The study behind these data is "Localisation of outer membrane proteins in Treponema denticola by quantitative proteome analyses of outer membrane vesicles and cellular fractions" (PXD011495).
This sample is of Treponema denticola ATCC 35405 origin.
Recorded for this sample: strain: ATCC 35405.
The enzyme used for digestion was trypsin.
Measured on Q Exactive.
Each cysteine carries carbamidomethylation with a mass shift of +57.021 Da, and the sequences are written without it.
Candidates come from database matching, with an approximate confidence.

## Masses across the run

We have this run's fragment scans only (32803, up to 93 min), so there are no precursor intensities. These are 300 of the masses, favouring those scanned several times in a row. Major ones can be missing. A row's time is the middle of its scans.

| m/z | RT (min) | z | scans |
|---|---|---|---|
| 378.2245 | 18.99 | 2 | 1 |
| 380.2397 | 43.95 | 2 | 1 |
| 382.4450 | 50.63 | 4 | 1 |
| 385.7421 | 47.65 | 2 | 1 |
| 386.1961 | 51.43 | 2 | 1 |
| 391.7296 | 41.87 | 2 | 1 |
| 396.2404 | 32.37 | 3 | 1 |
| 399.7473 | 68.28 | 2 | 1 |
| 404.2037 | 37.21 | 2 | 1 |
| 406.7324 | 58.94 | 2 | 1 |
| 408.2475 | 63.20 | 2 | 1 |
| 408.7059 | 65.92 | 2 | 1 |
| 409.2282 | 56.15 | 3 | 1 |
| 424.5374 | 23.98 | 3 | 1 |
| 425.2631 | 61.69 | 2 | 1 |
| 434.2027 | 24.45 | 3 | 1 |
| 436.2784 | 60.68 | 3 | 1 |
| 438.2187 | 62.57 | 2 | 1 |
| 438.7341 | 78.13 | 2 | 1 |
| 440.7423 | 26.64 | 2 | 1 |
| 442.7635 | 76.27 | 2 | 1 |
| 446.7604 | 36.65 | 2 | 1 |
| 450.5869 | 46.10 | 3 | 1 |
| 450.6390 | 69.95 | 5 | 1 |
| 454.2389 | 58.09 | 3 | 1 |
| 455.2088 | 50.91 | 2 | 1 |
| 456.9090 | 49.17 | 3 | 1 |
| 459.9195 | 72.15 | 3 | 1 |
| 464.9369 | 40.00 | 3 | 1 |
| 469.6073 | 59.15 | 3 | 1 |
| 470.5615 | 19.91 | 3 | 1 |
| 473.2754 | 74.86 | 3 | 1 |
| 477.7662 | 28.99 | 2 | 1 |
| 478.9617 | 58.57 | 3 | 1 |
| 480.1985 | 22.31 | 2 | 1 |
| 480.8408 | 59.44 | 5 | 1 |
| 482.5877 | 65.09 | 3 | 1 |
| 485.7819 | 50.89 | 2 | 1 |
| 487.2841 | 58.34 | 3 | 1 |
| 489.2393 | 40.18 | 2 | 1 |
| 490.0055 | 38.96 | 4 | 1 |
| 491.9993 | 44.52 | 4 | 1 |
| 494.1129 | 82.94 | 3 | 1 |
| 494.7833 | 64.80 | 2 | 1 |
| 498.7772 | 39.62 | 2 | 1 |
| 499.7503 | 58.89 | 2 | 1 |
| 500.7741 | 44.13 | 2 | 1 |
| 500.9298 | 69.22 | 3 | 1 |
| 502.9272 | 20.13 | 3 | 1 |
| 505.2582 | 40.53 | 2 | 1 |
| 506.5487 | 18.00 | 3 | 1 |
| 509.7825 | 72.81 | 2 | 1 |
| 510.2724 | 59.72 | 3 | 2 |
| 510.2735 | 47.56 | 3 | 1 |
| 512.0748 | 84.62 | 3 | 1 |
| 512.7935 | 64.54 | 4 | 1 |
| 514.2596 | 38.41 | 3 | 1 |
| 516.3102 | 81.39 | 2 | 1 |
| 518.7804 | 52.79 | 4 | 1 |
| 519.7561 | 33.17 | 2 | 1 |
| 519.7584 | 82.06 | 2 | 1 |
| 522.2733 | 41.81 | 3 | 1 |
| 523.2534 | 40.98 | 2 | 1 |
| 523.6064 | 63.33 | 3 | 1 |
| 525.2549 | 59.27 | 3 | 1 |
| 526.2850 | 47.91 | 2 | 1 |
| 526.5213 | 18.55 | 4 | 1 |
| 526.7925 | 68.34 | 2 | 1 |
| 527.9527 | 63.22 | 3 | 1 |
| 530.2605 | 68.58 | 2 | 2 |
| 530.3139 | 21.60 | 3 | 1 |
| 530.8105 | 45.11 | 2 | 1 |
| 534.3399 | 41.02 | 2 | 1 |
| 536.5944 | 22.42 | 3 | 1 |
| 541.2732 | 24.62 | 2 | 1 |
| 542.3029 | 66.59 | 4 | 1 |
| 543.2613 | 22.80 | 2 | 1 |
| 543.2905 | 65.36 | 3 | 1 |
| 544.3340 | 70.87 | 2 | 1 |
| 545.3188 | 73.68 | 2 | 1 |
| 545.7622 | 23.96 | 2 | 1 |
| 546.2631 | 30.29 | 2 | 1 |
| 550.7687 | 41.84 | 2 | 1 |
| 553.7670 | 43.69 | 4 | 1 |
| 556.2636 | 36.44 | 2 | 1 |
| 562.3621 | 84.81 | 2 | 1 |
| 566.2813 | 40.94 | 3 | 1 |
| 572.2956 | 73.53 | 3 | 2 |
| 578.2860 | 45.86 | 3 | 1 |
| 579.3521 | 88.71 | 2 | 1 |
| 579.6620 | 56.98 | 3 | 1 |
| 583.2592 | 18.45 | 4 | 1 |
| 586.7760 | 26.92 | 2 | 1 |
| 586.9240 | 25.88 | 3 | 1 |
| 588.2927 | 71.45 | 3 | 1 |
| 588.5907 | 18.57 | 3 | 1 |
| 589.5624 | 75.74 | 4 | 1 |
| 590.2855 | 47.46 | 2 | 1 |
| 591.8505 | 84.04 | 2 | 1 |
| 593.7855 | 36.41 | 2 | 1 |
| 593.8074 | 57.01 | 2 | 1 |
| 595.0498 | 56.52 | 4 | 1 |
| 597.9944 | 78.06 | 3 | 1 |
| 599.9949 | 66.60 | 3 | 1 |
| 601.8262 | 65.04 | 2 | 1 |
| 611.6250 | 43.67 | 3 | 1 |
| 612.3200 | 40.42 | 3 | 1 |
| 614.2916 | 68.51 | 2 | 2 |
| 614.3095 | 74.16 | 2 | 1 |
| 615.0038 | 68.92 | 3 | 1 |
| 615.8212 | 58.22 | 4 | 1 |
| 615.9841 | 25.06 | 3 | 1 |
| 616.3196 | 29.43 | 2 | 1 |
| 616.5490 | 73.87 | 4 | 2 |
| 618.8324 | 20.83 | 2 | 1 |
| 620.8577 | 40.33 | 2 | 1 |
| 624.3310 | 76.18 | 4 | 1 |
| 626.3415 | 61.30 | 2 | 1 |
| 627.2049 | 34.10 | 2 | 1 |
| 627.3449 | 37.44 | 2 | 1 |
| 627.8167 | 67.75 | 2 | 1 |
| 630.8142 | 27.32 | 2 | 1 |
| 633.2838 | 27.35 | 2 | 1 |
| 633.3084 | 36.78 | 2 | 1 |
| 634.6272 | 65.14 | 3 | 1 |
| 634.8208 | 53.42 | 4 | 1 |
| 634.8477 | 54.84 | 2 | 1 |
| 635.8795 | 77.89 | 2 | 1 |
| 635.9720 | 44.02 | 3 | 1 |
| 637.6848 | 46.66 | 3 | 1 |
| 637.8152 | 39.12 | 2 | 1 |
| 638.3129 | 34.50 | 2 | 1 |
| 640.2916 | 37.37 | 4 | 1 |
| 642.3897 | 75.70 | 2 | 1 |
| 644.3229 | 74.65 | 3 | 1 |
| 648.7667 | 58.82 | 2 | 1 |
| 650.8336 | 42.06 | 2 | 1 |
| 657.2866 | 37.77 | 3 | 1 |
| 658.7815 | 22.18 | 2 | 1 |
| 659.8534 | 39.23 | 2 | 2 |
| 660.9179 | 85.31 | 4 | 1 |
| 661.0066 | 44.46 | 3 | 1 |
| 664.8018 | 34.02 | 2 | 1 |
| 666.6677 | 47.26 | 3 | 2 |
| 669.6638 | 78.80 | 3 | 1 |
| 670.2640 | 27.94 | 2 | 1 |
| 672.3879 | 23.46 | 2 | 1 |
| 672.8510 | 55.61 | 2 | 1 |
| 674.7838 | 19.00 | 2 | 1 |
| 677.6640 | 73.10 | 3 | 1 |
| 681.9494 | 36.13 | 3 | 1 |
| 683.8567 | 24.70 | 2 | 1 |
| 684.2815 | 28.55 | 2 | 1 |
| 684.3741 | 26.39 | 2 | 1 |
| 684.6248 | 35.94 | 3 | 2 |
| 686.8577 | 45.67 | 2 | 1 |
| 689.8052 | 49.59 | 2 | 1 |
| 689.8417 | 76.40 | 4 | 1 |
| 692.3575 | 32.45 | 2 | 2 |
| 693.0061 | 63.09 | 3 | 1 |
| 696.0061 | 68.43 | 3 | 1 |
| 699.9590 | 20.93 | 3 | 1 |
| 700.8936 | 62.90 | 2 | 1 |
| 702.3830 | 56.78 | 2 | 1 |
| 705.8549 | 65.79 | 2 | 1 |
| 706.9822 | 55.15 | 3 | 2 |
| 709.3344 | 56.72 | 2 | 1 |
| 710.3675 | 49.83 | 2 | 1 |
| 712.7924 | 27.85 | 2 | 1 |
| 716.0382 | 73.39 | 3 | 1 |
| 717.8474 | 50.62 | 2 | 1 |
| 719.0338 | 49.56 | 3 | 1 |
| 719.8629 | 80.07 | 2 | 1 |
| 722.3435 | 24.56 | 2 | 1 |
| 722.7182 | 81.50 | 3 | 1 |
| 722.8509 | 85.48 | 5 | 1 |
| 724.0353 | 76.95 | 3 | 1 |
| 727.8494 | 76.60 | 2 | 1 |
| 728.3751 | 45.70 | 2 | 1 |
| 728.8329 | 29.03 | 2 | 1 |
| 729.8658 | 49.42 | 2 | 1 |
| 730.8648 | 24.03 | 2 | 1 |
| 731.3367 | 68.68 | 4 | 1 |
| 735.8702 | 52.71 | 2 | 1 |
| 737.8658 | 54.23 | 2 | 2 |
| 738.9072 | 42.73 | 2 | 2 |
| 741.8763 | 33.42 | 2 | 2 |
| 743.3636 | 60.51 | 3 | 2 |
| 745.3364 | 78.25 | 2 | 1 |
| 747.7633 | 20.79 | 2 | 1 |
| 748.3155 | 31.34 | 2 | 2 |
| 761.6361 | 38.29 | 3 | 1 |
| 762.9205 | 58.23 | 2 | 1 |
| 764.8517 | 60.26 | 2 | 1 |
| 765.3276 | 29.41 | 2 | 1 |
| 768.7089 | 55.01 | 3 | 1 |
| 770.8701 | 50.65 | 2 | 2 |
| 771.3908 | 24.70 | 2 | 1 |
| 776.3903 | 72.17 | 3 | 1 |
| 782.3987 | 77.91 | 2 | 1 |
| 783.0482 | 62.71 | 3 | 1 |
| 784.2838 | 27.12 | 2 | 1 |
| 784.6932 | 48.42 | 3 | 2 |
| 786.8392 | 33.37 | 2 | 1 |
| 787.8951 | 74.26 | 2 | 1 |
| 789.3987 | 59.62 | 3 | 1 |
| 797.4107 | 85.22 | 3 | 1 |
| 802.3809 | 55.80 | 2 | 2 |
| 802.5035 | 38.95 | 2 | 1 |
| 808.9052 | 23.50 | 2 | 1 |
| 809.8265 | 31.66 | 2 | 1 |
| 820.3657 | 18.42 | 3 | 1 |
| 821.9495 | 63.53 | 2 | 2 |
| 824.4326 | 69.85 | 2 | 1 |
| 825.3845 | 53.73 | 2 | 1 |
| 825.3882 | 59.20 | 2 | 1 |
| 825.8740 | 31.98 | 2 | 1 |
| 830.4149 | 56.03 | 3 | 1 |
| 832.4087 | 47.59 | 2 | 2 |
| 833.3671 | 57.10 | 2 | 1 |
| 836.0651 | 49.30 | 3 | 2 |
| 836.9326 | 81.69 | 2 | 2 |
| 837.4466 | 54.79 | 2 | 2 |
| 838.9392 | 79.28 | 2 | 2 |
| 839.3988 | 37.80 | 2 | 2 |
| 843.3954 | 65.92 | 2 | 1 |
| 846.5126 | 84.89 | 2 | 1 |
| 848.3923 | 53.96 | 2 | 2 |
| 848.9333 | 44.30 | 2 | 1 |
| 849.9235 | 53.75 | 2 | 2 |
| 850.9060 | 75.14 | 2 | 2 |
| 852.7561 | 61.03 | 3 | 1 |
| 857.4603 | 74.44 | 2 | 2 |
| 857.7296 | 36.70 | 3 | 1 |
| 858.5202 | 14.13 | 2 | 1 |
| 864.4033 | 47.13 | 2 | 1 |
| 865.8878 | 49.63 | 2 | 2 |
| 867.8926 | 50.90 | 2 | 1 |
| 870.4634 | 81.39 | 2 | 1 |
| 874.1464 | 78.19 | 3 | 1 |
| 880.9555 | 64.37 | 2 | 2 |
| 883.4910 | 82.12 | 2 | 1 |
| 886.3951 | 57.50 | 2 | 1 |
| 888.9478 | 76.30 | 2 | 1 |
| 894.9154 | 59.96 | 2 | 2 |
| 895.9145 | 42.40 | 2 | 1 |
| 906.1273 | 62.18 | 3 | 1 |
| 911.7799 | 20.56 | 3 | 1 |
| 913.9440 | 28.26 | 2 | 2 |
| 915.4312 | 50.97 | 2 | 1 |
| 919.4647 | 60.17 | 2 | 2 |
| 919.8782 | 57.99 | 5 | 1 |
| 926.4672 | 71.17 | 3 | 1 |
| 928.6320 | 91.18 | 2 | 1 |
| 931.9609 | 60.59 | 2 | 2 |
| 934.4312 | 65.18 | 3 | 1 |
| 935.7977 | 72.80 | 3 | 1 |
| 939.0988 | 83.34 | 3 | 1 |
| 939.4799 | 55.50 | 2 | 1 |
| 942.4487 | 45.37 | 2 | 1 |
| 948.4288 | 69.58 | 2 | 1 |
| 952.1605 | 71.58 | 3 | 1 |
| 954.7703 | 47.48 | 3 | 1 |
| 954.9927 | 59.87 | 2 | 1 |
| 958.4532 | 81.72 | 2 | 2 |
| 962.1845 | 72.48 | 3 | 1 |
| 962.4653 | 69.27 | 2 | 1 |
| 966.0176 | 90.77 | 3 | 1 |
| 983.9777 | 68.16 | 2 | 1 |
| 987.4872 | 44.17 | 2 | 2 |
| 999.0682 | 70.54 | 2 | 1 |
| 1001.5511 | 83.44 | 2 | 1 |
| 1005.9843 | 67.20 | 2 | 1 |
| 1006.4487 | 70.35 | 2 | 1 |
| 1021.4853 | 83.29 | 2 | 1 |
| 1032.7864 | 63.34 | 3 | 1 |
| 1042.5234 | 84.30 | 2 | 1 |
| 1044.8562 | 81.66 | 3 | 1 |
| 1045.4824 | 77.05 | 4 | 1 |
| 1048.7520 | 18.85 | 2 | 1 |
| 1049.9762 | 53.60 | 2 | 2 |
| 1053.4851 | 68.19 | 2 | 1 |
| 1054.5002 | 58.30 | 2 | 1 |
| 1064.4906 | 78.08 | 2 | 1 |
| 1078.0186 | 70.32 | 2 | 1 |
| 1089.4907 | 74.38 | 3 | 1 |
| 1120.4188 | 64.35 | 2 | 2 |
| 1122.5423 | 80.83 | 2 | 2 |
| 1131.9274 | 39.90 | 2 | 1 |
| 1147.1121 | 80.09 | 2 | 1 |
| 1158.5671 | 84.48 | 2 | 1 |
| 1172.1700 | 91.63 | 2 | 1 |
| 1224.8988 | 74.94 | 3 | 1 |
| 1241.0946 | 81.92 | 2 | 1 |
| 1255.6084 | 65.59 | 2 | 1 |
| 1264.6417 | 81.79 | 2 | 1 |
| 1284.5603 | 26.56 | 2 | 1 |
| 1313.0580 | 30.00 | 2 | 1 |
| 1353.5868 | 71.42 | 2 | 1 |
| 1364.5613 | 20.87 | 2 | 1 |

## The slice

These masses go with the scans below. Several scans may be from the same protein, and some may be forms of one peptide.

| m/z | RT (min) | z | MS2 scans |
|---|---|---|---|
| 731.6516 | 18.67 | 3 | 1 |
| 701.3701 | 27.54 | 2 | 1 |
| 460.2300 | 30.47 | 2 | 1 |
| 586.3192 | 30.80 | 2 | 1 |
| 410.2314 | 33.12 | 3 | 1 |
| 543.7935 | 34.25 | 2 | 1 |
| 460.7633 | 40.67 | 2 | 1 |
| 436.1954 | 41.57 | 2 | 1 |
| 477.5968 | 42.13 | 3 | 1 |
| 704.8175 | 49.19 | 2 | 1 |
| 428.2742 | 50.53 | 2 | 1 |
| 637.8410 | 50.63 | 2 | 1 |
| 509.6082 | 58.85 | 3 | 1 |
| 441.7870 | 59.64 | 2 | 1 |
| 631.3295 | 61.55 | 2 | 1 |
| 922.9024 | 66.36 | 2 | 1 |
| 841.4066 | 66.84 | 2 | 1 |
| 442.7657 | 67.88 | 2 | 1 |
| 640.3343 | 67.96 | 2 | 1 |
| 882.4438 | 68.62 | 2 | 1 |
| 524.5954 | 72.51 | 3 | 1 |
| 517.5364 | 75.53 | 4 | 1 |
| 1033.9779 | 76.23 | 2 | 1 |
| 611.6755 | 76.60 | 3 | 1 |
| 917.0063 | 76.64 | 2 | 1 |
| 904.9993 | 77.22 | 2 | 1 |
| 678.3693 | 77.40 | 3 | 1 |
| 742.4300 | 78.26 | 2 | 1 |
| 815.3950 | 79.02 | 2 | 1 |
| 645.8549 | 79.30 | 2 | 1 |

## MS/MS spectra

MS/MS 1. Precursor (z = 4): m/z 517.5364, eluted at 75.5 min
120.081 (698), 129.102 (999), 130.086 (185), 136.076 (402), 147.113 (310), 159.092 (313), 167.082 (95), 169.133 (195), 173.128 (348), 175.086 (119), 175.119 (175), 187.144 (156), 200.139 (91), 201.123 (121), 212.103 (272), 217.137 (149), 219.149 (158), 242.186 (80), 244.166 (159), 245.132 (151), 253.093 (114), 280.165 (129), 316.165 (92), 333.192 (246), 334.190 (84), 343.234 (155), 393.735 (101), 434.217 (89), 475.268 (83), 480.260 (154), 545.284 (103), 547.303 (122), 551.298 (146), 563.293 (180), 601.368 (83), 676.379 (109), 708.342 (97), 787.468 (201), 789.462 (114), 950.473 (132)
ID: KIPNPVHYIEPNLAFWK isolated at M+1, probability 90%
Peak labels: [(147.11, "y1"), (333.19, "y2"), (480.26, "y3"), (551.30, "y4"), (242.19, "b2"), (393.74, "b7++"), (475.27, "b8++"), (129.10, "y1-H2O"), (130.09, "y1-NH3"), (316.17, "y2-NH3"), (545.28, "internal PNPVH"), (708.34, "internal PNPVHY"), (120.08, "imm F"), (136.08, "imm Y"), (159.09, "imm W")]

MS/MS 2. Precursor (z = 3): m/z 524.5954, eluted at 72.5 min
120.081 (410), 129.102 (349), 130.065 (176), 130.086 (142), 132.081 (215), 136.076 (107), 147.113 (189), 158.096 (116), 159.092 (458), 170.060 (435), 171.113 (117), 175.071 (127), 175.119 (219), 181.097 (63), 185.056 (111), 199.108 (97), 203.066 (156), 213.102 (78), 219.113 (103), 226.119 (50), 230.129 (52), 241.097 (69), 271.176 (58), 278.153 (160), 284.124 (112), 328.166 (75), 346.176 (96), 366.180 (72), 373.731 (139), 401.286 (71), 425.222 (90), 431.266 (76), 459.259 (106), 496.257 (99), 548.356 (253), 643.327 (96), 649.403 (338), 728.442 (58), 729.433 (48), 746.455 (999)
ID: WASDKNNLFAFMK, probability 90%
Peak labels: [(147.11, "y1"), (278.15, "y2"), (425.22, "y3"), (496.26, "y4"), (643.33, "y5"), (129.10, "y1-H2O"), (130.09, "y1-NH3"), (230.13, "a2"), (366.18, "internal FAF"), (120.08, "imm F"), (159.09, "imm W")]

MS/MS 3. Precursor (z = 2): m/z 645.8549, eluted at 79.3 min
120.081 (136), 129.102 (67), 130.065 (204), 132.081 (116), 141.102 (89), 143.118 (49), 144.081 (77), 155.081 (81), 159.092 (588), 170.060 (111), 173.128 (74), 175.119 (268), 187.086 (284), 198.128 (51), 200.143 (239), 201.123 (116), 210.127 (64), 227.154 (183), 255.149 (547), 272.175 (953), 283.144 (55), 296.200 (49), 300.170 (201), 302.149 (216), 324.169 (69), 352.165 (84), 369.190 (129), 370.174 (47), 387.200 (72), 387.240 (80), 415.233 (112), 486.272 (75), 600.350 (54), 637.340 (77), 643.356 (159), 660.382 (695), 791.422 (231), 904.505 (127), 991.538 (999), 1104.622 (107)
ID: WISLMPGFLAR, probability 99%
Peak labels: [(175.12, "y1"), (660.38, "y6"), (791.42, "y7"), (904.51, "y8"), (991.54, "y9"), (1104.62, "y10"), (300.17, "b2"), (387.20, "b3"), (643.36, "y6-NH3"), (369.19, "b3-H2O"), (272.18, "a2"), (637.34, "p-NH3++"), (155.08, "internal PG"), (173.13, "internal IS-CO"), (201.12, "internal IS"), (302.15, "internal PGF"), (415.23, "internal PGFL"), (486.27, "internal PGFLA"), (120.08, "imm F"), (159.09, "imm W")]

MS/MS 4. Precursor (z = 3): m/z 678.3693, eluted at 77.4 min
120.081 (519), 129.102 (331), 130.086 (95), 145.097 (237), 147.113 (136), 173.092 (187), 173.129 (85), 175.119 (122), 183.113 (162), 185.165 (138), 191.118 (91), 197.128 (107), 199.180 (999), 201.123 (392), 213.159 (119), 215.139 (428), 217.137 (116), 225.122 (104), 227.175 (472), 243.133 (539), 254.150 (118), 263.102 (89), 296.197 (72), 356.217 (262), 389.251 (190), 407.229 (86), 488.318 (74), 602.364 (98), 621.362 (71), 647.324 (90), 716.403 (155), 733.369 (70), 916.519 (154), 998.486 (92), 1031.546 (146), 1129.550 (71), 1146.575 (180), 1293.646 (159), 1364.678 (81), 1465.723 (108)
ID: LLELVTAFDDSLNNVNKK, probability 99%
Peak labels: [(147.11, "y1"), (389.25, "y3"), (488.32, "y4"), (602.36, "y5"), (716.40, "y6"), (916.52, "y8"), (1031.55, "y9"), (1146.58, "y10"), (1293.65, "y11"), (647.32, "y11++"), (1364.68, "y12"), (1465.72, "y13"), (733.37, "y13++"), (227.18, "b2"), (356.22, "b3"), (129.10, "y1-H2O"), (130.09, "y1-NH3"), (1129.55, "y10-NH3"), (199.18, "a2"), (145.10, "internal TA-CO"), (173.09, "internal TA"), (173.13, "internal VT-CO"), (183.11, "internal VT-H2O"), (185.17, "internal LV-CO"), (201.12, "internal VT"), (213.16, "internal LV"), (215.14, "internal LE-CO"), (225.12, "internal LE-H2O"), (243.13, "internal LE"), (263.10, "internal FD"), (120.08, "imm F")]

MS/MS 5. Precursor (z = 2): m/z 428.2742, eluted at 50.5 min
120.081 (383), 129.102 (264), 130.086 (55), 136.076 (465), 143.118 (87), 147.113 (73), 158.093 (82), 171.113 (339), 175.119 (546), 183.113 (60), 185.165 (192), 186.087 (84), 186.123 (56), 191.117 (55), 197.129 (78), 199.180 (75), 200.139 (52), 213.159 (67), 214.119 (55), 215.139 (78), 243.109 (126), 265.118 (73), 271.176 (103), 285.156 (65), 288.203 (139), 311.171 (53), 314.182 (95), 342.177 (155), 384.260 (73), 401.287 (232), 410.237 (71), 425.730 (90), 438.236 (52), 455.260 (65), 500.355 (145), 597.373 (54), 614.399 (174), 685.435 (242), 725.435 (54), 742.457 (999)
ID: IGANVLIR, probability 99%
Peak labels: [(175.12, "y1"), (288.20, "y2"), (401.29, "y3"), (500.36, "y4"), (614.40, "y5"), (685.44, "y6"), (742.46, "y7"), (171.11, "b2"), (455.26, "b5"), (158.09, "y1-NH3"), (271.18, "y2-NH3"), (384.26, "y3-NH3"), (597.37, "y5-NH3"), (725.44, "y7-NH3"), (438.24, "b5-NH3"), (143.12, "a2"), (185.17, "internal VL-CO"), (186.09, "internal AN"), (186.12, "internal NV-CO"), (213.16, "internal VL"), (214.12, "internal NV"), (243.11, "internal GAN"), (285.16, "internal ANV"), (342.18, "internal GANV")]

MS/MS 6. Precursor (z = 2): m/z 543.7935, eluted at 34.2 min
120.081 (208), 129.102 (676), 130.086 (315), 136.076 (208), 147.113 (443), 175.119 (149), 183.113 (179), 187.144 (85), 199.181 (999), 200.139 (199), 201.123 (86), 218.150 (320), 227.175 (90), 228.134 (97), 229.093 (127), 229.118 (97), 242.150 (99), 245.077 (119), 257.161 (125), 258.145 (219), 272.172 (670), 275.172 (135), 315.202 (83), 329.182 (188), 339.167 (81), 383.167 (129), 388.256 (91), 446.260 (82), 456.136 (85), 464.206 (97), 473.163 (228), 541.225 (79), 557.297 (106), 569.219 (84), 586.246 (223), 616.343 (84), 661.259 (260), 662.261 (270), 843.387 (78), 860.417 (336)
ID: LIDENNLQK, probability 99%
Peak labels: [(147.11, "y1"), (275.17, "y2"), (388.26, "y3"), (616.34, "y5"), (860.42, "y7"), (227.18, "b2"), (129.10, "y1-H2O"), (130.09, "y1-NH3"), (257.16, "y2-H2O"), (258.15, "y2-NH3"), (843.39, "y7-NH3"), (199.18, "a2"), (473.16, "internal DENN")]

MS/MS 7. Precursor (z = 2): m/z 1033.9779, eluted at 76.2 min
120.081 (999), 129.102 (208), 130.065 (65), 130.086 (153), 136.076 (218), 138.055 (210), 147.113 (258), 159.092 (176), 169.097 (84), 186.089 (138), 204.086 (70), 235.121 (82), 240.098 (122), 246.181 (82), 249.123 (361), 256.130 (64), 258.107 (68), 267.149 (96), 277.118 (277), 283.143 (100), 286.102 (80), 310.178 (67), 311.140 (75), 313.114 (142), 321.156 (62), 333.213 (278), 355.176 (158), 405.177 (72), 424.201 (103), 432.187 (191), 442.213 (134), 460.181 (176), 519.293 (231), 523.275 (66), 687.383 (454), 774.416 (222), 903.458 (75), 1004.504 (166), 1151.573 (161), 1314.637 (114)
ID: FEQGSGFYFTESPAWSVK, probability 99%
Peak labels: [(147.11, "y1"), (246.18, "y2"), (333.21, "y3"), (519.29, "y4"), (687.38, "y6"), (774.42, "y7"), (903.46, "y8"), (1004.50, "y9"), (1151.57, "y10"), (1314.64, "y11"), (277.12, "b2"), (405.18, "b3"), (129.10, "y1-H2O"), (130.09, "y1-NH3"), (249.12, "a2"), (169.10, "internal PA"), (186.09, "internal QG"), (240.10, "internal EQ-H2O"), (256.13, "internal SPA"), (258.11, "internal EQ"), (283.14, "internal FY-CO"), (311.14, "internal FY"), (355.18, "internal PAW"), (120.08, "imm F"), (136.08, "imm Y"), (159.09, "imm W")]

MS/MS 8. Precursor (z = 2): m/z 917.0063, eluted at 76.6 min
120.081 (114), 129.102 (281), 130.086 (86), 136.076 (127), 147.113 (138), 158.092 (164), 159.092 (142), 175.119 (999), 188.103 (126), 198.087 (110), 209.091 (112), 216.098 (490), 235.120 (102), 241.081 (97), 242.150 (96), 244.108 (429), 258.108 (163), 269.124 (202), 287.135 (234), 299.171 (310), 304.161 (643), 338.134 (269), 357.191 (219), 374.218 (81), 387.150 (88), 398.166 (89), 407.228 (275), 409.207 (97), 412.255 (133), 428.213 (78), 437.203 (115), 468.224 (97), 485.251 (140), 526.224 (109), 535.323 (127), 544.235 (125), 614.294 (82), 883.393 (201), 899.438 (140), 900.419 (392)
ID: NTASSVDVLINALKPYK, probability 90%
Peak labels: [(147.11, "y1"), (407.23, "y3"), (535.32, "y4"), (216.10, "b2"), (287.14, "b3"), (129.10, "y1-H2O"), (130.09, "y1-NH3"), (198.09, "b2-H2O"), (269.12, "b3-H2O"), (188.10, "a2"), (299.17, "internal INA"), (412.26, "internal LINA"), (136.08, "imm Y")]

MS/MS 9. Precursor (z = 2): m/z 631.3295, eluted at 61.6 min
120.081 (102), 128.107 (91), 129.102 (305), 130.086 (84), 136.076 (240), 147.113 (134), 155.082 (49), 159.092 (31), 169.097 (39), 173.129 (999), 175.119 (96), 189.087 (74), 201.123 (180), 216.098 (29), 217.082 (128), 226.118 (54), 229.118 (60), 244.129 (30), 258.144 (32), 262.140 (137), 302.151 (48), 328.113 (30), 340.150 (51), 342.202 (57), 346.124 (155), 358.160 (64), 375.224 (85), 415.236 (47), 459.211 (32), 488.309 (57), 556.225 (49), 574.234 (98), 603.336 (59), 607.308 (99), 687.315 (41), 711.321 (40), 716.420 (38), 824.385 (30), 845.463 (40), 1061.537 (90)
ID: TVSEEIDLIDK, probability 99%
Peak labels: [(147.11, "y1"), (262.14, "y2"), (375.22, "y3"), (488.31, "y4"), (603.34, "y5"), (716.42, "y6"), (845.46, "y7"), (1061.54, "y9"), (201.12, "b2"), (129.10, "y1-H2O"), (130.09, "y1-NH3"), (244.13, "y2-H2O"), (173.13, "a2"), (189.09, "internal SE-CO"), (217.08, "internal SE"), (229.12, "internal ID"), (328.11, "internal SEE-H2O"), (340.15, "internal EID-H2O"), (342.20, "internal IDL"), (346.12, "internal SEE"), (358.16, "internal EID"), (459.21, "internal SEEI")]

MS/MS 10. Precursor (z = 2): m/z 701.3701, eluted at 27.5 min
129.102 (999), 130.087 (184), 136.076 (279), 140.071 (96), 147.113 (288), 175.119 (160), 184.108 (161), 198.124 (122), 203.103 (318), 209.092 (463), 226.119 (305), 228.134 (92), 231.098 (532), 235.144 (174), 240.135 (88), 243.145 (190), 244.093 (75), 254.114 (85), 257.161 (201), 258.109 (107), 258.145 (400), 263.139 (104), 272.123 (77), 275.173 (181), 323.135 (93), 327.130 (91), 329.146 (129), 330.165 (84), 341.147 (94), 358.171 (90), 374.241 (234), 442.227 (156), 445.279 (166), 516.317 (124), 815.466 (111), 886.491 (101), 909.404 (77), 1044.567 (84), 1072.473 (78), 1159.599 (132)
ID: NKDGTAIGEAAVQK, probability 99%
Peak labels: [(147.11, "y1"), (275.17, "y2"), (374.24, "y3"), (445.28, "y4"), (516.32, "y5"), (815.47, "y8"), (886.49, "y9"), (1044.57, "y11"), (1159.60, "y12"), (243.15, "b2"), (358.17, "b3"), (129.10, "y1-H2O"), (130.09, "y1-NH3"), (257.16, "y2-H2O"), (258.15, "y2-NH3"), (226.12, "b2-NH3"), (341.15, "b3-NH3"), (254.11, "internal EAA-H2O"), (258.11, "internal GEA"), (272.12, "internal EAA"), (329.15, "internal GEAA")]

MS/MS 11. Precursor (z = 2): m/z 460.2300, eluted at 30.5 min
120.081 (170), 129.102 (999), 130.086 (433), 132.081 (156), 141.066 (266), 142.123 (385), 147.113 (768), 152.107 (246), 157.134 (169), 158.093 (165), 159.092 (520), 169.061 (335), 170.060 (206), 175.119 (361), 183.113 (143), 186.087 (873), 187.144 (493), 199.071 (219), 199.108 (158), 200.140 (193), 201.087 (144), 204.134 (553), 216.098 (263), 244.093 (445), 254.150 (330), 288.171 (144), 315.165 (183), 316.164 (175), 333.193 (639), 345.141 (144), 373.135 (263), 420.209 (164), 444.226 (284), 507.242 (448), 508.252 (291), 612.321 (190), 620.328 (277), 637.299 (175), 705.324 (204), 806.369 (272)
ID: LTNEEWK, probability 98%
Peak labels: [(147.11, "y1"), (333.19, "y2"), (705.32, "y5"), (806.37, "y6"), (129.10, "y1-H2O"), (130.09, "y1-NH3"), (316.16, "y2-NH3"), (444.23, "y3-H2O"), (187.14, "a2"), (345.14, "internal TNE"), (373.14, "internal NEE"), (159.09, "imm W")]

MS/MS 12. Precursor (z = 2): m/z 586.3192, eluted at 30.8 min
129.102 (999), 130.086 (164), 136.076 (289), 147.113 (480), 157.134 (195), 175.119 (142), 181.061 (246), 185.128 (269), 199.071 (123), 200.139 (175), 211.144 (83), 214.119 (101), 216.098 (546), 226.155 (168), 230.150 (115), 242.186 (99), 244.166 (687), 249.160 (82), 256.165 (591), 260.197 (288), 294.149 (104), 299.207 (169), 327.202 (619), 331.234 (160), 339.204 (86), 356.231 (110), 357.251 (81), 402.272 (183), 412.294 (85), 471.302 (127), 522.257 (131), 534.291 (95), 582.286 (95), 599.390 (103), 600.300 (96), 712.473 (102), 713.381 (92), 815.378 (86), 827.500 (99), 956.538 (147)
ID: SQEDLKNLPK, probability 99%
Peak labels: [(147.11, "y1"), (244.17, "y2"), (357.25, "y3"), (599.39, "y5"), (712.47, "y6"), (827.50, "y7"), (956.54, "y8"), (216.10, "b2"), (815.38, "b7"), (129.10, "y1-H2O"), (130.09, "y1-NH3"), (226.16, "y2-H2O"), (534.29, "y9-NH3++"), (199.07, "b2-NH3"), (356.23, "internal LKN")]

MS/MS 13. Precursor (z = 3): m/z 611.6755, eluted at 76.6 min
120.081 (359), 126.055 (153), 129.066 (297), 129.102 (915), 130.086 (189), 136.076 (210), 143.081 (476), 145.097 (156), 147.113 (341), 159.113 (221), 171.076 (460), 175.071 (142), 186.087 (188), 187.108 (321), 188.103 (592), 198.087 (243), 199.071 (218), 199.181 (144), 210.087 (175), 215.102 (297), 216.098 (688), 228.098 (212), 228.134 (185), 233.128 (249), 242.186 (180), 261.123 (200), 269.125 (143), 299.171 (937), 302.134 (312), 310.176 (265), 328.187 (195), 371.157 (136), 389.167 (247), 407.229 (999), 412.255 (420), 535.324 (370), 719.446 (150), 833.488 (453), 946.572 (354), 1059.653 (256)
The same neutral mass as scan 8, in a different charge state and at about the same time. Shared peaks include that scan's b2, y1, y3 and y4.
ID: NTASSVDVLINALKPYK, probability 99%
Peak labels: [(147.11, "y1"), (310.18, "y2"), (407.23, "y3"), (535.32, "y4"), (719.45, "y6"), (833.49, "y7"), (946.57, "y8"), (1059.65, "y9"), (216.10, "b2"), (129.10, "y1-H2O"), (130.09, "y1-NH3"), (198.09, "b2-H2O"), (199.07, "b2-NH3"), (269.13, "b3-H2O"), (188.10, "a2"), (159.11, "internal SV-CO"), (175.07, "internal SS"), (186.09, "internal NA"), (187.11, "internal SV"), (215.10, "internal VD"), (228.13, "internal IN"), (233.13, "internal PY-CO"), (242.19, "internal LK"), (261.12, "internal PY"), (299.17, "internal INA"), (302.13, "internal SVD"), (328.19, "internal DVL"), (389.17, "internal SSVD"), (412.26, "internal LINA"), (136.08, "imm Y")]

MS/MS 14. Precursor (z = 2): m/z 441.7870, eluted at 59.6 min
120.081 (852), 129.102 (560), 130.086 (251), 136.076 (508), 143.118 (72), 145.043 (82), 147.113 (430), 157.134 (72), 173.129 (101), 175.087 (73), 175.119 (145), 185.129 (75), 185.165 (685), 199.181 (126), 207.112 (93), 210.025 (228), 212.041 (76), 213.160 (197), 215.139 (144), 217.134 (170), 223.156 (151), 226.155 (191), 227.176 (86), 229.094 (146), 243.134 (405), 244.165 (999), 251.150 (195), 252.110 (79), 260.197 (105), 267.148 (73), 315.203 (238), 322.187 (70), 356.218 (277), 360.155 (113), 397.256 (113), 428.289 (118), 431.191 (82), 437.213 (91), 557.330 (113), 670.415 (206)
ID: VLLELAPK, probability 99%
Peak labels: [(147.11, "y1"), (244.17, "y2"), (315.20, "y3"), (428.29, "y4"), (557.33, "y5"), (670.42, "y6"), (213.16, "b2"), (129.10, "y1-H2O"), (130.09, "y1-NH3"), (226.16, "y2-H2O"), (185.17, "a2"), (356.22, "internal LLE")]

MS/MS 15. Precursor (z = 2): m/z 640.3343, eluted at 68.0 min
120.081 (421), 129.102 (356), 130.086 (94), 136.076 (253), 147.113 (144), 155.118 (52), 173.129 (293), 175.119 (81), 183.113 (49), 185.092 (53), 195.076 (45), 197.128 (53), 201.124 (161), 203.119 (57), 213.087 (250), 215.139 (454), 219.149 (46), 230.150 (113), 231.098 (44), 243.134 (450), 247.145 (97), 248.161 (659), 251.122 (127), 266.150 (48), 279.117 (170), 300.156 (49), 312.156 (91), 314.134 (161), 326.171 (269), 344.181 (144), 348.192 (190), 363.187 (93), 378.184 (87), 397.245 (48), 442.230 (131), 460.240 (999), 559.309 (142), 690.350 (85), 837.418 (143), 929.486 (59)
ID: IETVFMVPDTK, probability 99%
Peak labels: [(147.11, "y1"), (248.16, "y2"), (363.19, "y3"), (460.24, "y4"), (559.31, "y5"), (690.35, "y6"), (837.42, "y7"), (243.13, "b2"), (344.18, "b3"), (129.10, "y1-H2O"), (130.09, "y1-NH3"), (230.15, "y2-H2O"), (442.23, "y4-H2O"), (326.17, "b3-H2O"), (215.14, "a2"), (173.13, "internal TV-CO"), (183.11, "internal TV-H2O"), (185.09, "internal PD-CO"), (197.13, "internal VP"), (201.12, "internal TV"), (213.09, "internal PD"), (219.15, "internal VF-CO"), (231.10, "internal ET"), (247.15, "internal VF"), (251.12, "internal FM-CO"), (279.12, "internal FM"), (312.16, "internal VPD"), (314.13, "internal PDT"), (348.19, "internal TVF"), (378.18, "internal VFM"), (120.08, "imm F")]

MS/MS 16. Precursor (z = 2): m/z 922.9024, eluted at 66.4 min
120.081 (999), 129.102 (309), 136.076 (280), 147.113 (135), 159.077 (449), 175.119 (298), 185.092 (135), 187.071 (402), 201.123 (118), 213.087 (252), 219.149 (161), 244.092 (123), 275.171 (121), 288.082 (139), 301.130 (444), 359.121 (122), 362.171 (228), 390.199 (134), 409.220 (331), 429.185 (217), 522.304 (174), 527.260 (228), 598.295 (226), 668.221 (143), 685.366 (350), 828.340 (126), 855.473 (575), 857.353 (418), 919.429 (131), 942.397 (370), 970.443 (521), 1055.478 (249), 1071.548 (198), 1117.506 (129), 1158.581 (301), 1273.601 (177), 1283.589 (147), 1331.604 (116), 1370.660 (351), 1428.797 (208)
ID: DAGDDPDSTDGIYIYAR isolated at M+1, probability 99%
Peak labels: [(175.12, "y1"), (409.22, "y3"), (522.30, "y4"), (685.37, "y5"), (855.47, "y7"), (1071.55, "y9"), (1158.58, "y10"), (1273.60, "y11"), (1370.66, "y12"), (187.07, "b2"), (244.09, "b3"), (359.12, "b4"), (668.22, "b7-H2O"), (159.08, "a2"), (185.09, "internal DP-CO"), (213.09, "internal DP"), (288.08, "internal GDD"), (136.08, "imm Y")]

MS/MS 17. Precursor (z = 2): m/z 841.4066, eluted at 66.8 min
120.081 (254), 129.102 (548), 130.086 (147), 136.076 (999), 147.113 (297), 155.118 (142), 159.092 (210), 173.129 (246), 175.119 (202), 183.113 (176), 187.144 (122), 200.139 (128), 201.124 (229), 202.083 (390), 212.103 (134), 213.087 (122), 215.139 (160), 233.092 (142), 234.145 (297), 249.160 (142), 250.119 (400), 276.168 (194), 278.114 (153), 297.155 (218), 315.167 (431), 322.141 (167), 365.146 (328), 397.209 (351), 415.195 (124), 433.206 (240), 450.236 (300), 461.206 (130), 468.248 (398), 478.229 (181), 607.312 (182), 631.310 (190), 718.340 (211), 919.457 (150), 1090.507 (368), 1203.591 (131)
ID: ISNYIGDSLSYAYSK isolated at M+1, probability 90%
Peak labels: [(147.11, "y1"), (234.15, "y2"), (397.21, "y3"), (468.25, "y4"), (631.31, "y5"), (718.34, "y6"), (1090.51, "y10"), (1203.59, "y11"), (201.12, "b2"), (315.17, "b3"), (478.23, "b4"), (129.10, "y1-H2O"), (130.09, "y1-NH3"), (450.24, "y4-H2O"), (183.11, "b2-H2O"), (297.16, "b3-H2O"), (461.21, "b4-NH3"), (173.13, "a2"), (202.08, "internal SN"), (250.12, "internal NY-CO"), (278.11, "internal NY"), (322.14, "internal SYA"), (365.15, "internal SNY"), (136.08, "imm Y")]

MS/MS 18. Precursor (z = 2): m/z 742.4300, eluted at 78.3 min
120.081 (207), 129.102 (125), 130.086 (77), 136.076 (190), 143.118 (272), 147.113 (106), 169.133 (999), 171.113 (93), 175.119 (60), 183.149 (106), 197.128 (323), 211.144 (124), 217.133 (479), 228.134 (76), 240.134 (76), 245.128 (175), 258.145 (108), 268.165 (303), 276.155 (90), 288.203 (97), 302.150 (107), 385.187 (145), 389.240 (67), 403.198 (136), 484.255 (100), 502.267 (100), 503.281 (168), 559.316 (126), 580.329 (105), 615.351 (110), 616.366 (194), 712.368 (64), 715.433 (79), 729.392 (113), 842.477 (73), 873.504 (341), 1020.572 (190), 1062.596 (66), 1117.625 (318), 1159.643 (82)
ID: GIPVPFGTVLNIEK, probability 99%
Peak labels: [(147.11, "y1"), (276.16, "y2"), (389.24, "y3"), (503.28, "y4"), (616.37, "y5"), (715.43, "y6"), (873.50, "y8"), (1020.57, "y9"), (1117.63, "y10"), (559.32, "y10++"), (171.11, "b2"), (268.17, "b3"), (129.10, "y1-H2O"), (130.09, "y1-NH3"), (258.15, "y2-H2O"), (143.12, "a2"), (169.13, "internal PV-CO"), (183.15, "internal IP-CO"), (197.13, "internal PV"), (211.14, "internal IP"), (217.13, "internal PF-CO"), (228.13, "internal LN"), (245.13, "internal PF"), (302.15, "internal PFG"), (403.20, "internal PFGT"), (502.27, "internal PFGTV"), (615.35, "internal PFGTVL"), (120.08, "imm F")]

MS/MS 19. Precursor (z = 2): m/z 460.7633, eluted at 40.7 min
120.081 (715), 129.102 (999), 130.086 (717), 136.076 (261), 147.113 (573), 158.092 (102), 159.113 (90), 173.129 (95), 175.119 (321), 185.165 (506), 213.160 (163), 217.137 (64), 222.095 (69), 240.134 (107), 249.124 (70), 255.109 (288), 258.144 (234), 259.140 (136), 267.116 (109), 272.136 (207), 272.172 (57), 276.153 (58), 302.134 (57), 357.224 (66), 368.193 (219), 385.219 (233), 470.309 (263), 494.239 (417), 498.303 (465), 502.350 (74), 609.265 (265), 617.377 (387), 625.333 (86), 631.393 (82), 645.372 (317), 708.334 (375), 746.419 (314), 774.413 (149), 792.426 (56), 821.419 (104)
ID: DRLIFEK, probability 95%
Peak labels: [(147.11, "y1"), (276.15, "y2"), (272.14, "b2"), (385.22, "b3"), (498.30, "b4"), (645.37, "b5"), (774.41, "b6"), (129.10, "y1-H2O"), (130.09, "y1-NH3"), (258.14, "y2-H2O"), (255.11, "b2-NH3"), (368.19, "b3-NH3"), (357.22, "a3"), (470.31, "a4"), (617.38, "a5"), (746.42, "a6"), (120.08, "imm F")]

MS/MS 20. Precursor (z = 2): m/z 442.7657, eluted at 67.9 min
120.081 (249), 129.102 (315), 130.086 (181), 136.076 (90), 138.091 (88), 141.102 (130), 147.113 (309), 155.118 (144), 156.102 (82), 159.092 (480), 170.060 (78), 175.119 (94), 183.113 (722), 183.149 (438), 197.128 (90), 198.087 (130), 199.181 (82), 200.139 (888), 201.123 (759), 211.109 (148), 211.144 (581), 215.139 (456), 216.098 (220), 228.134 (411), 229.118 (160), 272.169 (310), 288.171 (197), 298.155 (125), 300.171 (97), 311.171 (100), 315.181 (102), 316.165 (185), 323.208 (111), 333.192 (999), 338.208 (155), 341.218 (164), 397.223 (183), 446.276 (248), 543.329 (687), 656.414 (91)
ID: EVLPLWK, probability 85%; alternatively something else, probability 15%
Peak labels: [(147.11, "y1"), (333.19, "y2"), (446.28, "y3"), (543.33, "y4"), (272.17, "y4++"), (656.41, "y5"), (229.12, "b2"), (129.10, "y1-H2O"), (130.09, "y1-NH3"), (315.18, "y2-H2O"), (316.17, "y2-NH3"), (211.11, "b2-H2O"), (201.12, "a2"), (183.15, "internal LP-CO"), (211.14, "internal LP"), (300.17, "internal LW"), (397.22, "internal PLW"), (159.09, "imm W")]

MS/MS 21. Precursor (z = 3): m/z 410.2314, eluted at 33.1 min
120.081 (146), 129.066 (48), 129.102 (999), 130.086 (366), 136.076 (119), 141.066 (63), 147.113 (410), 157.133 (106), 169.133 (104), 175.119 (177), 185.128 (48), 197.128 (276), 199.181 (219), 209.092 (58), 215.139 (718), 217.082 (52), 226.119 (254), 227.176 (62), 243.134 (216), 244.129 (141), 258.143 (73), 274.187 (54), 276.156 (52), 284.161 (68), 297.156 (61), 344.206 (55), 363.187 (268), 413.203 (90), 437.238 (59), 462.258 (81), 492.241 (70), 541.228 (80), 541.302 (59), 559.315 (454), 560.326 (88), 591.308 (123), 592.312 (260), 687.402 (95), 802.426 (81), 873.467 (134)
ID: LEIADKPVSEK, probability 99%
Peak labels: [(147.11, "y1"), (276.16, "y2"), (363.19, "y3"), (462.26, "y4"), (687.40, "y6"), (344.21, "y6++"), (802.43, "y7"), (873.47, "y8"), (437.24, "y8++"), (243.13, "b2"), (129.10, "y1-H2O"), (130.09, "y1-NH3"), (258.14, "y2-H2O"), (541.30, "y5-H2O"), (215.14, "a2"), (157.13, "internal IA-CO"), (169.13, "internal PV-CO"), (185.13, "internal IA"), (197.13, "internal PV"), (217.08, "internal SE"), (244.13, "internal DK"), (284.16, "internal PVS"), (413.20, "internal PVSE")]

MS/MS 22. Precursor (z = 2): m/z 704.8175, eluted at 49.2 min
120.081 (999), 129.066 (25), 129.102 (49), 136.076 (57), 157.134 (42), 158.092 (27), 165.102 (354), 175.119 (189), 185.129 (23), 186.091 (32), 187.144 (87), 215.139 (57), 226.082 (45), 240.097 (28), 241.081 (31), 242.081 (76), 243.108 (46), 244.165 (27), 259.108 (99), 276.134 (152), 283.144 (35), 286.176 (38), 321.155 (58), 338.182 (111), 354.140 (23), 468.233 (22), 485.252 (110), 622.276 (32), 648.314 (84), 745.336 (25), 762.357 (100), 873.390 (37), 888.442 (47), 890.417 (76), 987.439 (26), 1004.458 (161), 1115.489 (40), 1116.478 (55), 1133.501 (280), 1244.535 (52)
ID: FQENQNYFYR, probability 99%
Peak labels: [(175.12, "y1"), (338.18, "y2"), (485.25, "y3"), (648.31, "y4"), (762.36, "y5"), (890.42, "y6"), (1004.46, "y7"), (1133.50, "y8"), (276.13, "b2"), (158.09, "y1-NH3"), (321.16, "y2-NH3"), (745.34, "y5-NH3"), (873.39, "y6-NH3"), (987.44, "y7-NH3"), (1115.49, "y8-H2O"), (1116.48, "y8-NH3"), (1244.54, "y9-NH3"), (622.28, "y9-H2O++"), (259.11, "b2-NH3"), (243.11, "internal NQ"), (120.08, "imm F"), (136.08, "imm Y")]

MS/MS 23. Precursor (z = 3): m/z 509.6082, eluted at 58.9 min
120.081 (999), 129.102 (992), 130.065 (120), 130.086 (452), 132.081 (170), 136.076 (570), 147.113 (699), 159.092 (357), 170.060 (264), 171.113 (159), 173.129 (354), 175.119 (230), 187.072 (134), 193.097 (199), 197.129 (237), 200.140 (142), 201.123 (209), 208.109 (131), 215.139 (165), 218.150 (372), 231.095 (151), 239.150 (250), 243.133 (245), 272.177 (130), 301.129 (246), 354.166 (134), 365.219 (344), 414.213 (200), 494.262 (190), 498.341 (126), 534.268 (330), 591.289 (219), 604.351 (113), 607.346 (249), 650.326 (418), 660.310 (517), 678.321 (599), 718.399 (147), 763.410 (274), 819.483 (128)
ID: VRYDGSLQLEFAK isolated at M+1, probability 99%
Peak labels: [(147.11, "y1"), (218.15, "y2"), (365.22, "y3"), (494.26, "y4"), (607.35, "y5"), (534.27, "b4"), (591.29, "b5"), (678.32, "b6"), (129.10, "y1-H2O"), (130.09, "y1-NH3"), (200.14, "y2-H2O"), (201.12, "y2-NH3"), (239.15, "b2-NH3"), (120.08, "b2-NH3++"), (660.31, "b6-H2O"), (650.33, "a6"), (763.41, "p++"), (215.14, "internal LE-CO"), (243.13, "internal LE"), (136.08, "imm Y")]

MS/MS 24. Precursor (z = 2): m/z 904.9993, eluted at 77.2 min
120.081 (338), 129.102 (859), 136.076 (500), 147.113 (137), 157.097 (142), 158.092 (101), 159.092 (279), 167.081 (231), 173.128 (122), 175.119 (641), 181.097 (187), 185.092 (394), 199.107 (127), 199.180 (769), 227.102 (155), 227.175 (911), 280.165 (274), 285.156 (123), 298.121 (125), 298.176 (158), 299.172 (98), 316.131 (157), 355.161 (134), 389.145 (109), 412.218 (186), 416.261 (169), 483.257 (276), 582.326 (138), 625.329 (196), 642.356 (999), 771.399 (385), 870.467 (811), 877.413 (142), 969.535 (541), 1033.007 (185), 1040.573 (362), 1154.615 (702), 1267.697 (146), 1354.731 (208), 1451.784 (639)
ID: ILMPSINAVVEPEQLR, probability 99%
Peak labels: [(175.12, "y1"), (416.26, "y3"), (642.36, "y5"), (771.40, "y6"), (870.47, "y7"), (969.54, "y8"), (1040.57, "y9"), (1154.62, "y10"), (1267.70, "y11"), (1354.73, "y12"), (1451.78, "y13"), (227.18, "b2"), (158.09, "y1-NH3"), (625.33, "y5-NH3"), (199.18, "a2"), (157.10, "internal PS-CO"), (167.08, "internal PS-H2O"), (185.09, "internal PS"), (199.11, "internal EP-CO"), (227.10, "internal EP"), (280.17, "internal PSI-H2O"), (285.16, "internal NAV"), (298.12, "internal MPS-H2O"), (298.18, "internal PSI"), (299.17, "internal INA"), (316.13, "internal MPS"), (355.16, "internal PEQ"), (412.22, "internal PSIN"), (483.26, "internal PSINA"), (582.33, "internal PSINAV")]

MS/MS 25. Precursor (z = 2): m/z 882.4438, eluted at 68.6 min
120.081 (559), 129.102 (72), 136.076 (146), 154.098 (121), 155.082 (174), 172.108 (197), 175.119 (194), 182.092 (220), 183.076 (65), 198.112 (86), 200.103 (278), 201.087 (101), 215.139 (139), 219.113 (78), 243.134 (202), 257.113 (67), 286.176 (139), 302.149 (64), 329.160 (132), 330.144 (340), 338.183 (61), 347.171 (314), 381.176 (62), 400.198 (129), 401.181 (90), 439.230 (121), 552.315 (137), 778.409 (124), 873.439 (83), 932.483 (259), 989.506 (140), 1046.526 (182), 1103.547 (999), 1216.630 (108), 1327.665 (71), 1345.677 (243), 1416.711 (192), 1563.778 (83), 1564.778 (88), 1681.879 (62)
ID: QAFAELGGGPGPELTYR isolated at M+1, probability 99%
Peak labels: [(175.12, "y1"), (338.18, "y2"), (439.23, "y3"), (552.32, "y4"), (778.41, "y6"), (932.48, "y8"), (989.51, "y9"), (1046.53, "y10"), (1103.55, "y11"), (1216.63, "y12"), (1345.68, "y13"), (1416.71, "y14"), (1563.78, "y15"), (200.10, "b2"), (347.17, "b3"), (1327.67, "y13-H2O"), (182.09, "b2-H2O"), (183.08, "b2-NH3"), (329.16, "b3-H2O"), (330.14, "b3-NH3"), (400.20, "b4-H2O"), (401.18, "b4-NH3"), (172.11, "a2"), (155.08, "internal GP"), (201.09, "internal AE"), (215.14, "internal LT"), (219.11, "internal AF"), (243.13, "internal EL"), (381.18, "internal PGPE"), (120.08, "imm F"), (136.08, "imm Y"), (1564.78, "y15 M+1")]

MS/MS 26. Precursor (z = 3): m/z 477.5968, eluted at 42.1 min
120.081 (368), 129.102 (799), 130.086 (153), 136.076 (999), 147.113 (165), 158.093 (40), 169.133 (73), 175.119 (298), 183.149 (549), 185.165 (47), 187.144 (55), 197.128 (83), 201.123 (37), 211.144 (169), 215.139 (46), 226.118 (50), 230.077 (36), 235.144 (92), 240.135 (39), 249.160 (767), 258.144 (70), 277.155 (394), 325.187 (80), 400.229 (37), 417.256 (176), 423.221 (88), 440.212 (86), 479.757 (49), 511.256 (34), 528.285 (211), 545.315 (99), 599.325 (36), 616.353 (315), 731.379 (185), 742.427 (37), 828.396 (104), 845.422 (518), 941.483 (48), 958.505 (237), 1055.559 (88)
ID: IYVPLNDAQGGKR, probability 99%
Peak labels: [(175.12, "y1"), (417.26, "y4"), (545.32, "y5"), (616.35, "y6"), (731.38, "y7"), (845.42, "y8"), (958.51, "y9"), (479.76, "y9++"), (1055.56, "y10"), (528.29, "y10++"), (277.16, "b2"), (158.09, "y1-NH3"), (400.23, "y4-NH3"), (599.33, "y6-NH3"), (828.40, "y8-NH3"), (941.48, "y9-NH3"), (249.16, "a2"), (169.13, "internal VP-CO"), (183.15, "internal PL-CO"), (197.13, "internal VP"), (211.14, "internal PL"), (230.08, "internal ND"), (325.19, "internal PLN"), (440.21, "internal PLND"), (136.08, "imm Y")]

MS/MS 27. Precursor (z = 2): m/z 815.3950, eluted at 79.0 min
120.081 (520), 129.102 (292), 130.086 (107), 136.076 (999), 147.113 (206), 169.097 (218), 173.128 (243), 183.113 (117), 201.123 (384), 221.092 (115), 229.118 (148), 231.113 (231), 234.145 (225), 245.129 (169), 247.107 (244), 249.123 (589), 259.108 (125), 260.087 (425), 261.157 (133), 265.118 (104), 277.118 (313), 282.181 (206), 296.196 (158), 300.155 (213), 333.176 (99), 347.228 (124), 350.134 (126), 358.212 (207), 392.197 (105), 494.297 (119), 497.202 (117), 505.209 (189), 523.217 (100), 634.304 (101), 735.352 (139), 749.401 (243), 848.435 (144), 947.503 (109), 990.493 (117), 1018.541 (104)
ID: EFYTVFGYEFLSK, probability 99%
Peak labels: [(147.11, "y1"), (234.15, "y2"), (347.23, "y3"), (494.30, "y4"), (990.49, "y8"), (277.12, "b2"), (129.10, "y1-H2O"), (130.09, "y1-NH3"), (259.11, "b2-H2O"), (523.22, "b4-H2O"), (249.12, "a2"), (173.13, "internal TV-CO"), (183.11, "internal TV-H2O"), (201.12, "internal TV"), (221.09, "internal GY"), (247.11, "internal YT-H2O"), (265.12, "internal YT"), (350.13, "internal GYE"), (497.20, "internal FGYE"), (120.08, "imm F"), (136.08, "imm Y")]

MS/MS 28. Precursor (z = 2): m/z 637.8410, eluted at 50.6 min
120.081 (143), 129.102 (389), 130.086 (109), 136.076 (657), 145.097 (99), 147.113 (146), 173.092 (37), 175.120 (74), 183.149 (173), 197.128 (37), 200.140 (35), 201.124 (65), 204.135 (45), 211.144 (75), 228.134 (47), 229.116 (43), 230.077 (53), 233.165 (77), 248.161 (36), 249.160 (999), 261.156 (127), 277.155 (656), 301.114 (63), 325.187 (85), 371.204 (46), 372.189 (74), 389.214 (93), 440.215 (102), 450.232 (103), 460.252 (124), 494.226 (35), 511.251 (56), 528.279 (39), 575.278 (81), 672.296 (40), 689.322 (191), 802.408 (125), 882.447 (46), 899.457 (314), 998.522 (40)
Relative to scan 26, the neutral mass is about 156.10 Da lighter. Shared peaks include that scan's b2. Moved by the same mass: scan 26's y4 to 261.16 (y3 here), y5 to 389.21 (y4 here), y6 to 460.25 (y5 here), y7 to 575.28 (y6 here), y8 to 689.32 (y7 here).
ID: IYVPLNDAQGGK, probability 99%
Peak labels: [(147.11, "y1"), (204.14, "y2"), (261.16, "y3"), (389.21, "y4"), (460.25, "y5"), (575.28, "y6"), (689.32, "y7"), (802.41, "y8"), (899.46, "y9"), (450.23, "y9++"), (998.52, "y10"), (277.16, "b2"), (129.10, "y1-H2O"), (130.09, "y1-NH3"), (371.20, "y4-H2O"), (372.19, "y4-NH3"), (672.30, "y7-NH3"), (249.16, "a2"), (183.15, "internal PL-CO"), (197.13, "internal VP"), (200.14, "internal LN-CO"), (211.14, "internal PL"), (228.13, "internal LN"), (230.08, "internal ND"), (301.11, "internal NDA"), (325.19, "internal PLN"), (440.22, "internal PLND"), (511.25, "internal PLNDA"), (136.08, "imm Y")]

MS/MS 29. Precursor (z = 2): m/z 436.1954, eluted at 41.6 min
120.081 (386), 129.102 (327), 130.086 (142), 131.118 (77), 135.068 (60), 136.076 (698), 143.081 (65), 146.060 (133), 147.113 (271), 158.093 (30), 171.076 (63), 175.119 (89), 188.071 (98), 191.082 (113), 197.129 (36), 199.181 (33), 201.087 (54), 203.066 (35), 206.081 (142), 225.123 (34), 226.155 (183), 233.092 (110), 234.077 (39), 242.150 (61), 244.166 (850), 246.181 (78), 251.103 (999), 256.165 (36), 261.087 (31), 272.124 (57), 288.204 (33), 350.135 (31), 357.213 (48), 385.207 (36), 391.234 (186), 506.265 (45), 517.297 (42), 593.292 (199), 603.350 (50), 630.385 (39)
ID: DYSDFPK, probability 99%
Peak labels: [(147.11, "y1"), (244.17, "y2"), (391.23, "y3"), (506.27, "y4"), (593.29, "y5"), (129.10, "y1-H2O"), (130.09, "y1-NH3"), (226.16, "y2-H2O"), (261.09, "b2-H2O"), (251.10, "a2"), (203.07, "internal SD"), (350.14, "internal SDF"), (120.08, "imm F"), (136.08, "imm Y")]

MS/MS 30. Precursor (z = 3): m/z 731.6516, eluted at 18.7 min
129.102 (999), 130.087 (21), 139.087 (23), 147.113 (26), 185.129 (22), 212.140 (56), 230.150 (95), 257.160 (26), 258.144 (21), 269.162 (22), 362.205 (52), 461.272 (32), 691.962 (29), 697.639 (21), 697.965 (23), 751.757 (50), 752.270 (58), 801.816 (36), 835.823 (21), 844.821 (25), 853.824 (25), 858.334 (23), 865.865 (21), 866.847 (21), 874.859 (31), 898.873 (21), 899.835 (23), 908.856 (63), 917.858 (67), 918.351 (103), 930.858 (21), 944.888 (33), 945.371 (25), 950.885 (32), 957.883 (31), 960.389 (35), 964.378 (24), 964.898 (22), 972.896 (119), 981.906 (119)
ID: unidentified

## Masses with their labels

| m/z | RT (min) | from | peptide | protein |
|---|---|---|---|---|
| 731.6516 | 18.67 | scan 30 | unknown | - |
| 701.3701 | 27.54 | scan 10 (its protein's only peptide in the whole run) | NKDGTAIGEAAVQK | cbiD (rests on one peptide) |
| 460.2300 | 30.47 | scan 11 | LTNEEWK | Lipoprotein, putative (Q73JX3) |
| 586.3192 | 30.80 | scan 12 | SQEDLKNLPK | Lipoprotein, putative (Q73JX3) |
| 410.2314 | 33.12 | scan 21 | LEIADKPVSEK | Lipoprotein, putative (Q73JX3) |
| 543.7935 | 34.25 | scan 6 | LIDENNLQK | Lipoprotein, putative (Q73JX3) |
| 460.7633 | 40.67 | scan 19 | DRLIFEK | Lipoprotein, putative (Q73JX3) |
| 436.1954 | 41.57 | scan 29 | DYSDFPK | Lipoprotein, putative (Q73JX3) |
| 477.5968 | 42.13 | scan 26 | IYVPLNDAQGGKR | Lipoprotein, putative (Q73JX3) |
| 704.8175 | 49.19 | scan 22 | FQENQNYFYR | Lipoprotein, putative (Q73JX3) |
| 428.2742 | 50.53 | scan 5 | IGANVLIR | coaD |
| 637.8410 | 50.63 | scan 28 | IYVPLNDAQGGK | Lipoprotein, putative (Q73JX3) |
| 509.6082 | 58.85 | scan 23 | VRYDGSLQLEFAK isolated at M+1 | Lipoprotein, putative (Q73JX3) |
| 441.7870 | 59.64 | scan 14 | VLLELAPK | Lipoprotein, putative (Q73JX3) |
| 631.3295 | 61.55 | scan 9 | TVSEEIDLIDK | Lipoprotein, putative (Q73JX3) |
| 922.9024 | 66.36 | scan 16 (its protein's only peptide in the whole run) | DAGDDPDSTDGIYIYAR isolated at M+1 | cbiD (rests on one peptide) |
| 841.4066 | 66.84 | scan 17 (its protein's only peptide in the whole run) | ISNYIGDSLSYAYSK isolated at M+1 | cbiD (rests on one peptide) |
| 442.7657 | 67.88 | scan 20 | EVLPLWK | Lipoprotein, putative (Q73JX3) |
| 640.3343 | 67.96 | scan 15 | IETVFMVPDTK | coaD |
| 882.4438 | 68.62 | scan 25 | QAFAELGGGPGPELTYR isolated at M+1 | Lipoprotein, putative (Q73JX3) |
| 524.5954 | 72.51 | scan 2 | WASDKNNLFAFMK | Lipoprotein, putative (Q73JX3) |
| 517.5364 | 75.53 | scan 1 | KIPNPVHYIEPNLAFWK isolated at M+1 | Lipoprotein, putative (Q73JX3) |
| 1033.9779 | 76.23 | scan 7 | FEQGSGFYFTESPAWSVK | Lipoprotein, putative (Q73JX3) |
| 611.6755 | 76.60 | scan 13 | NTASSVDVLINALKPYK | Lipoprotein, putative (Q73JX3) |
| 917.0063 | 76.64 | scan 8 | NTASSVDVLINALKPYK | Lipoprotein, putative (Q73JX3) |
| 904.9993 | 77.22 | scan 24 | ILMPSINAVVEPEQLR | Lipoprotein, putative (Q73JX3) |
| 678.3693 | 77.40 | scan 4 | LLELVTAFDDSLNNVNKK | Lipoprotein, putative (Q73JX3) |
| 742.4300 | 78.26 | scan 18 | GIPVPFGTVLNIEK | Lipoprotein, putative (Q73JX3) |
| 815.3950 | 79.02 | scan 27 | EFYTVFGYEFLSK | Lipoprotein, putative (Q73JX3) |
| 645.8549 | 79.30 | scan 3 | WISLMPGFLAR | Lipoprotein, putative (Q73JX3) |

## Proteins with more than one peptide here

- Scans 1, 2, 3, 4, 6, 7, 8, 9, 11, 12, 13, 14, 18, 19, 20, 21, 22, 23, 24, 25, 26, 27, 28 and 29: 23 peptides of Lipoprotein, putative (TDE_2540, Q73JX3). These scans cover residues 64-76, 125-148, 168-177, 217-229, 238-244, 322-339, 361-368, 398-408, 529-535, 545-557, 640-646, 684-701, 723-739, 742-784, 801-811, 815-841, 868-880 and 900-906 of its 928 residues.
- Scans 5 and 15: 2 peptides of Phosphopantetheine adenylyltransferase (coaD, Q73MY1). These scans cover residues 80-87 and 112-122 of its 160 residues.
- Scans 10, 16 and 17: 3 peptides of Cobalt-precorrin-5B C(1)-methyltransferase (cbiD, P61987). These scans cover residues 65-95 and 239-253 of its 363 residues.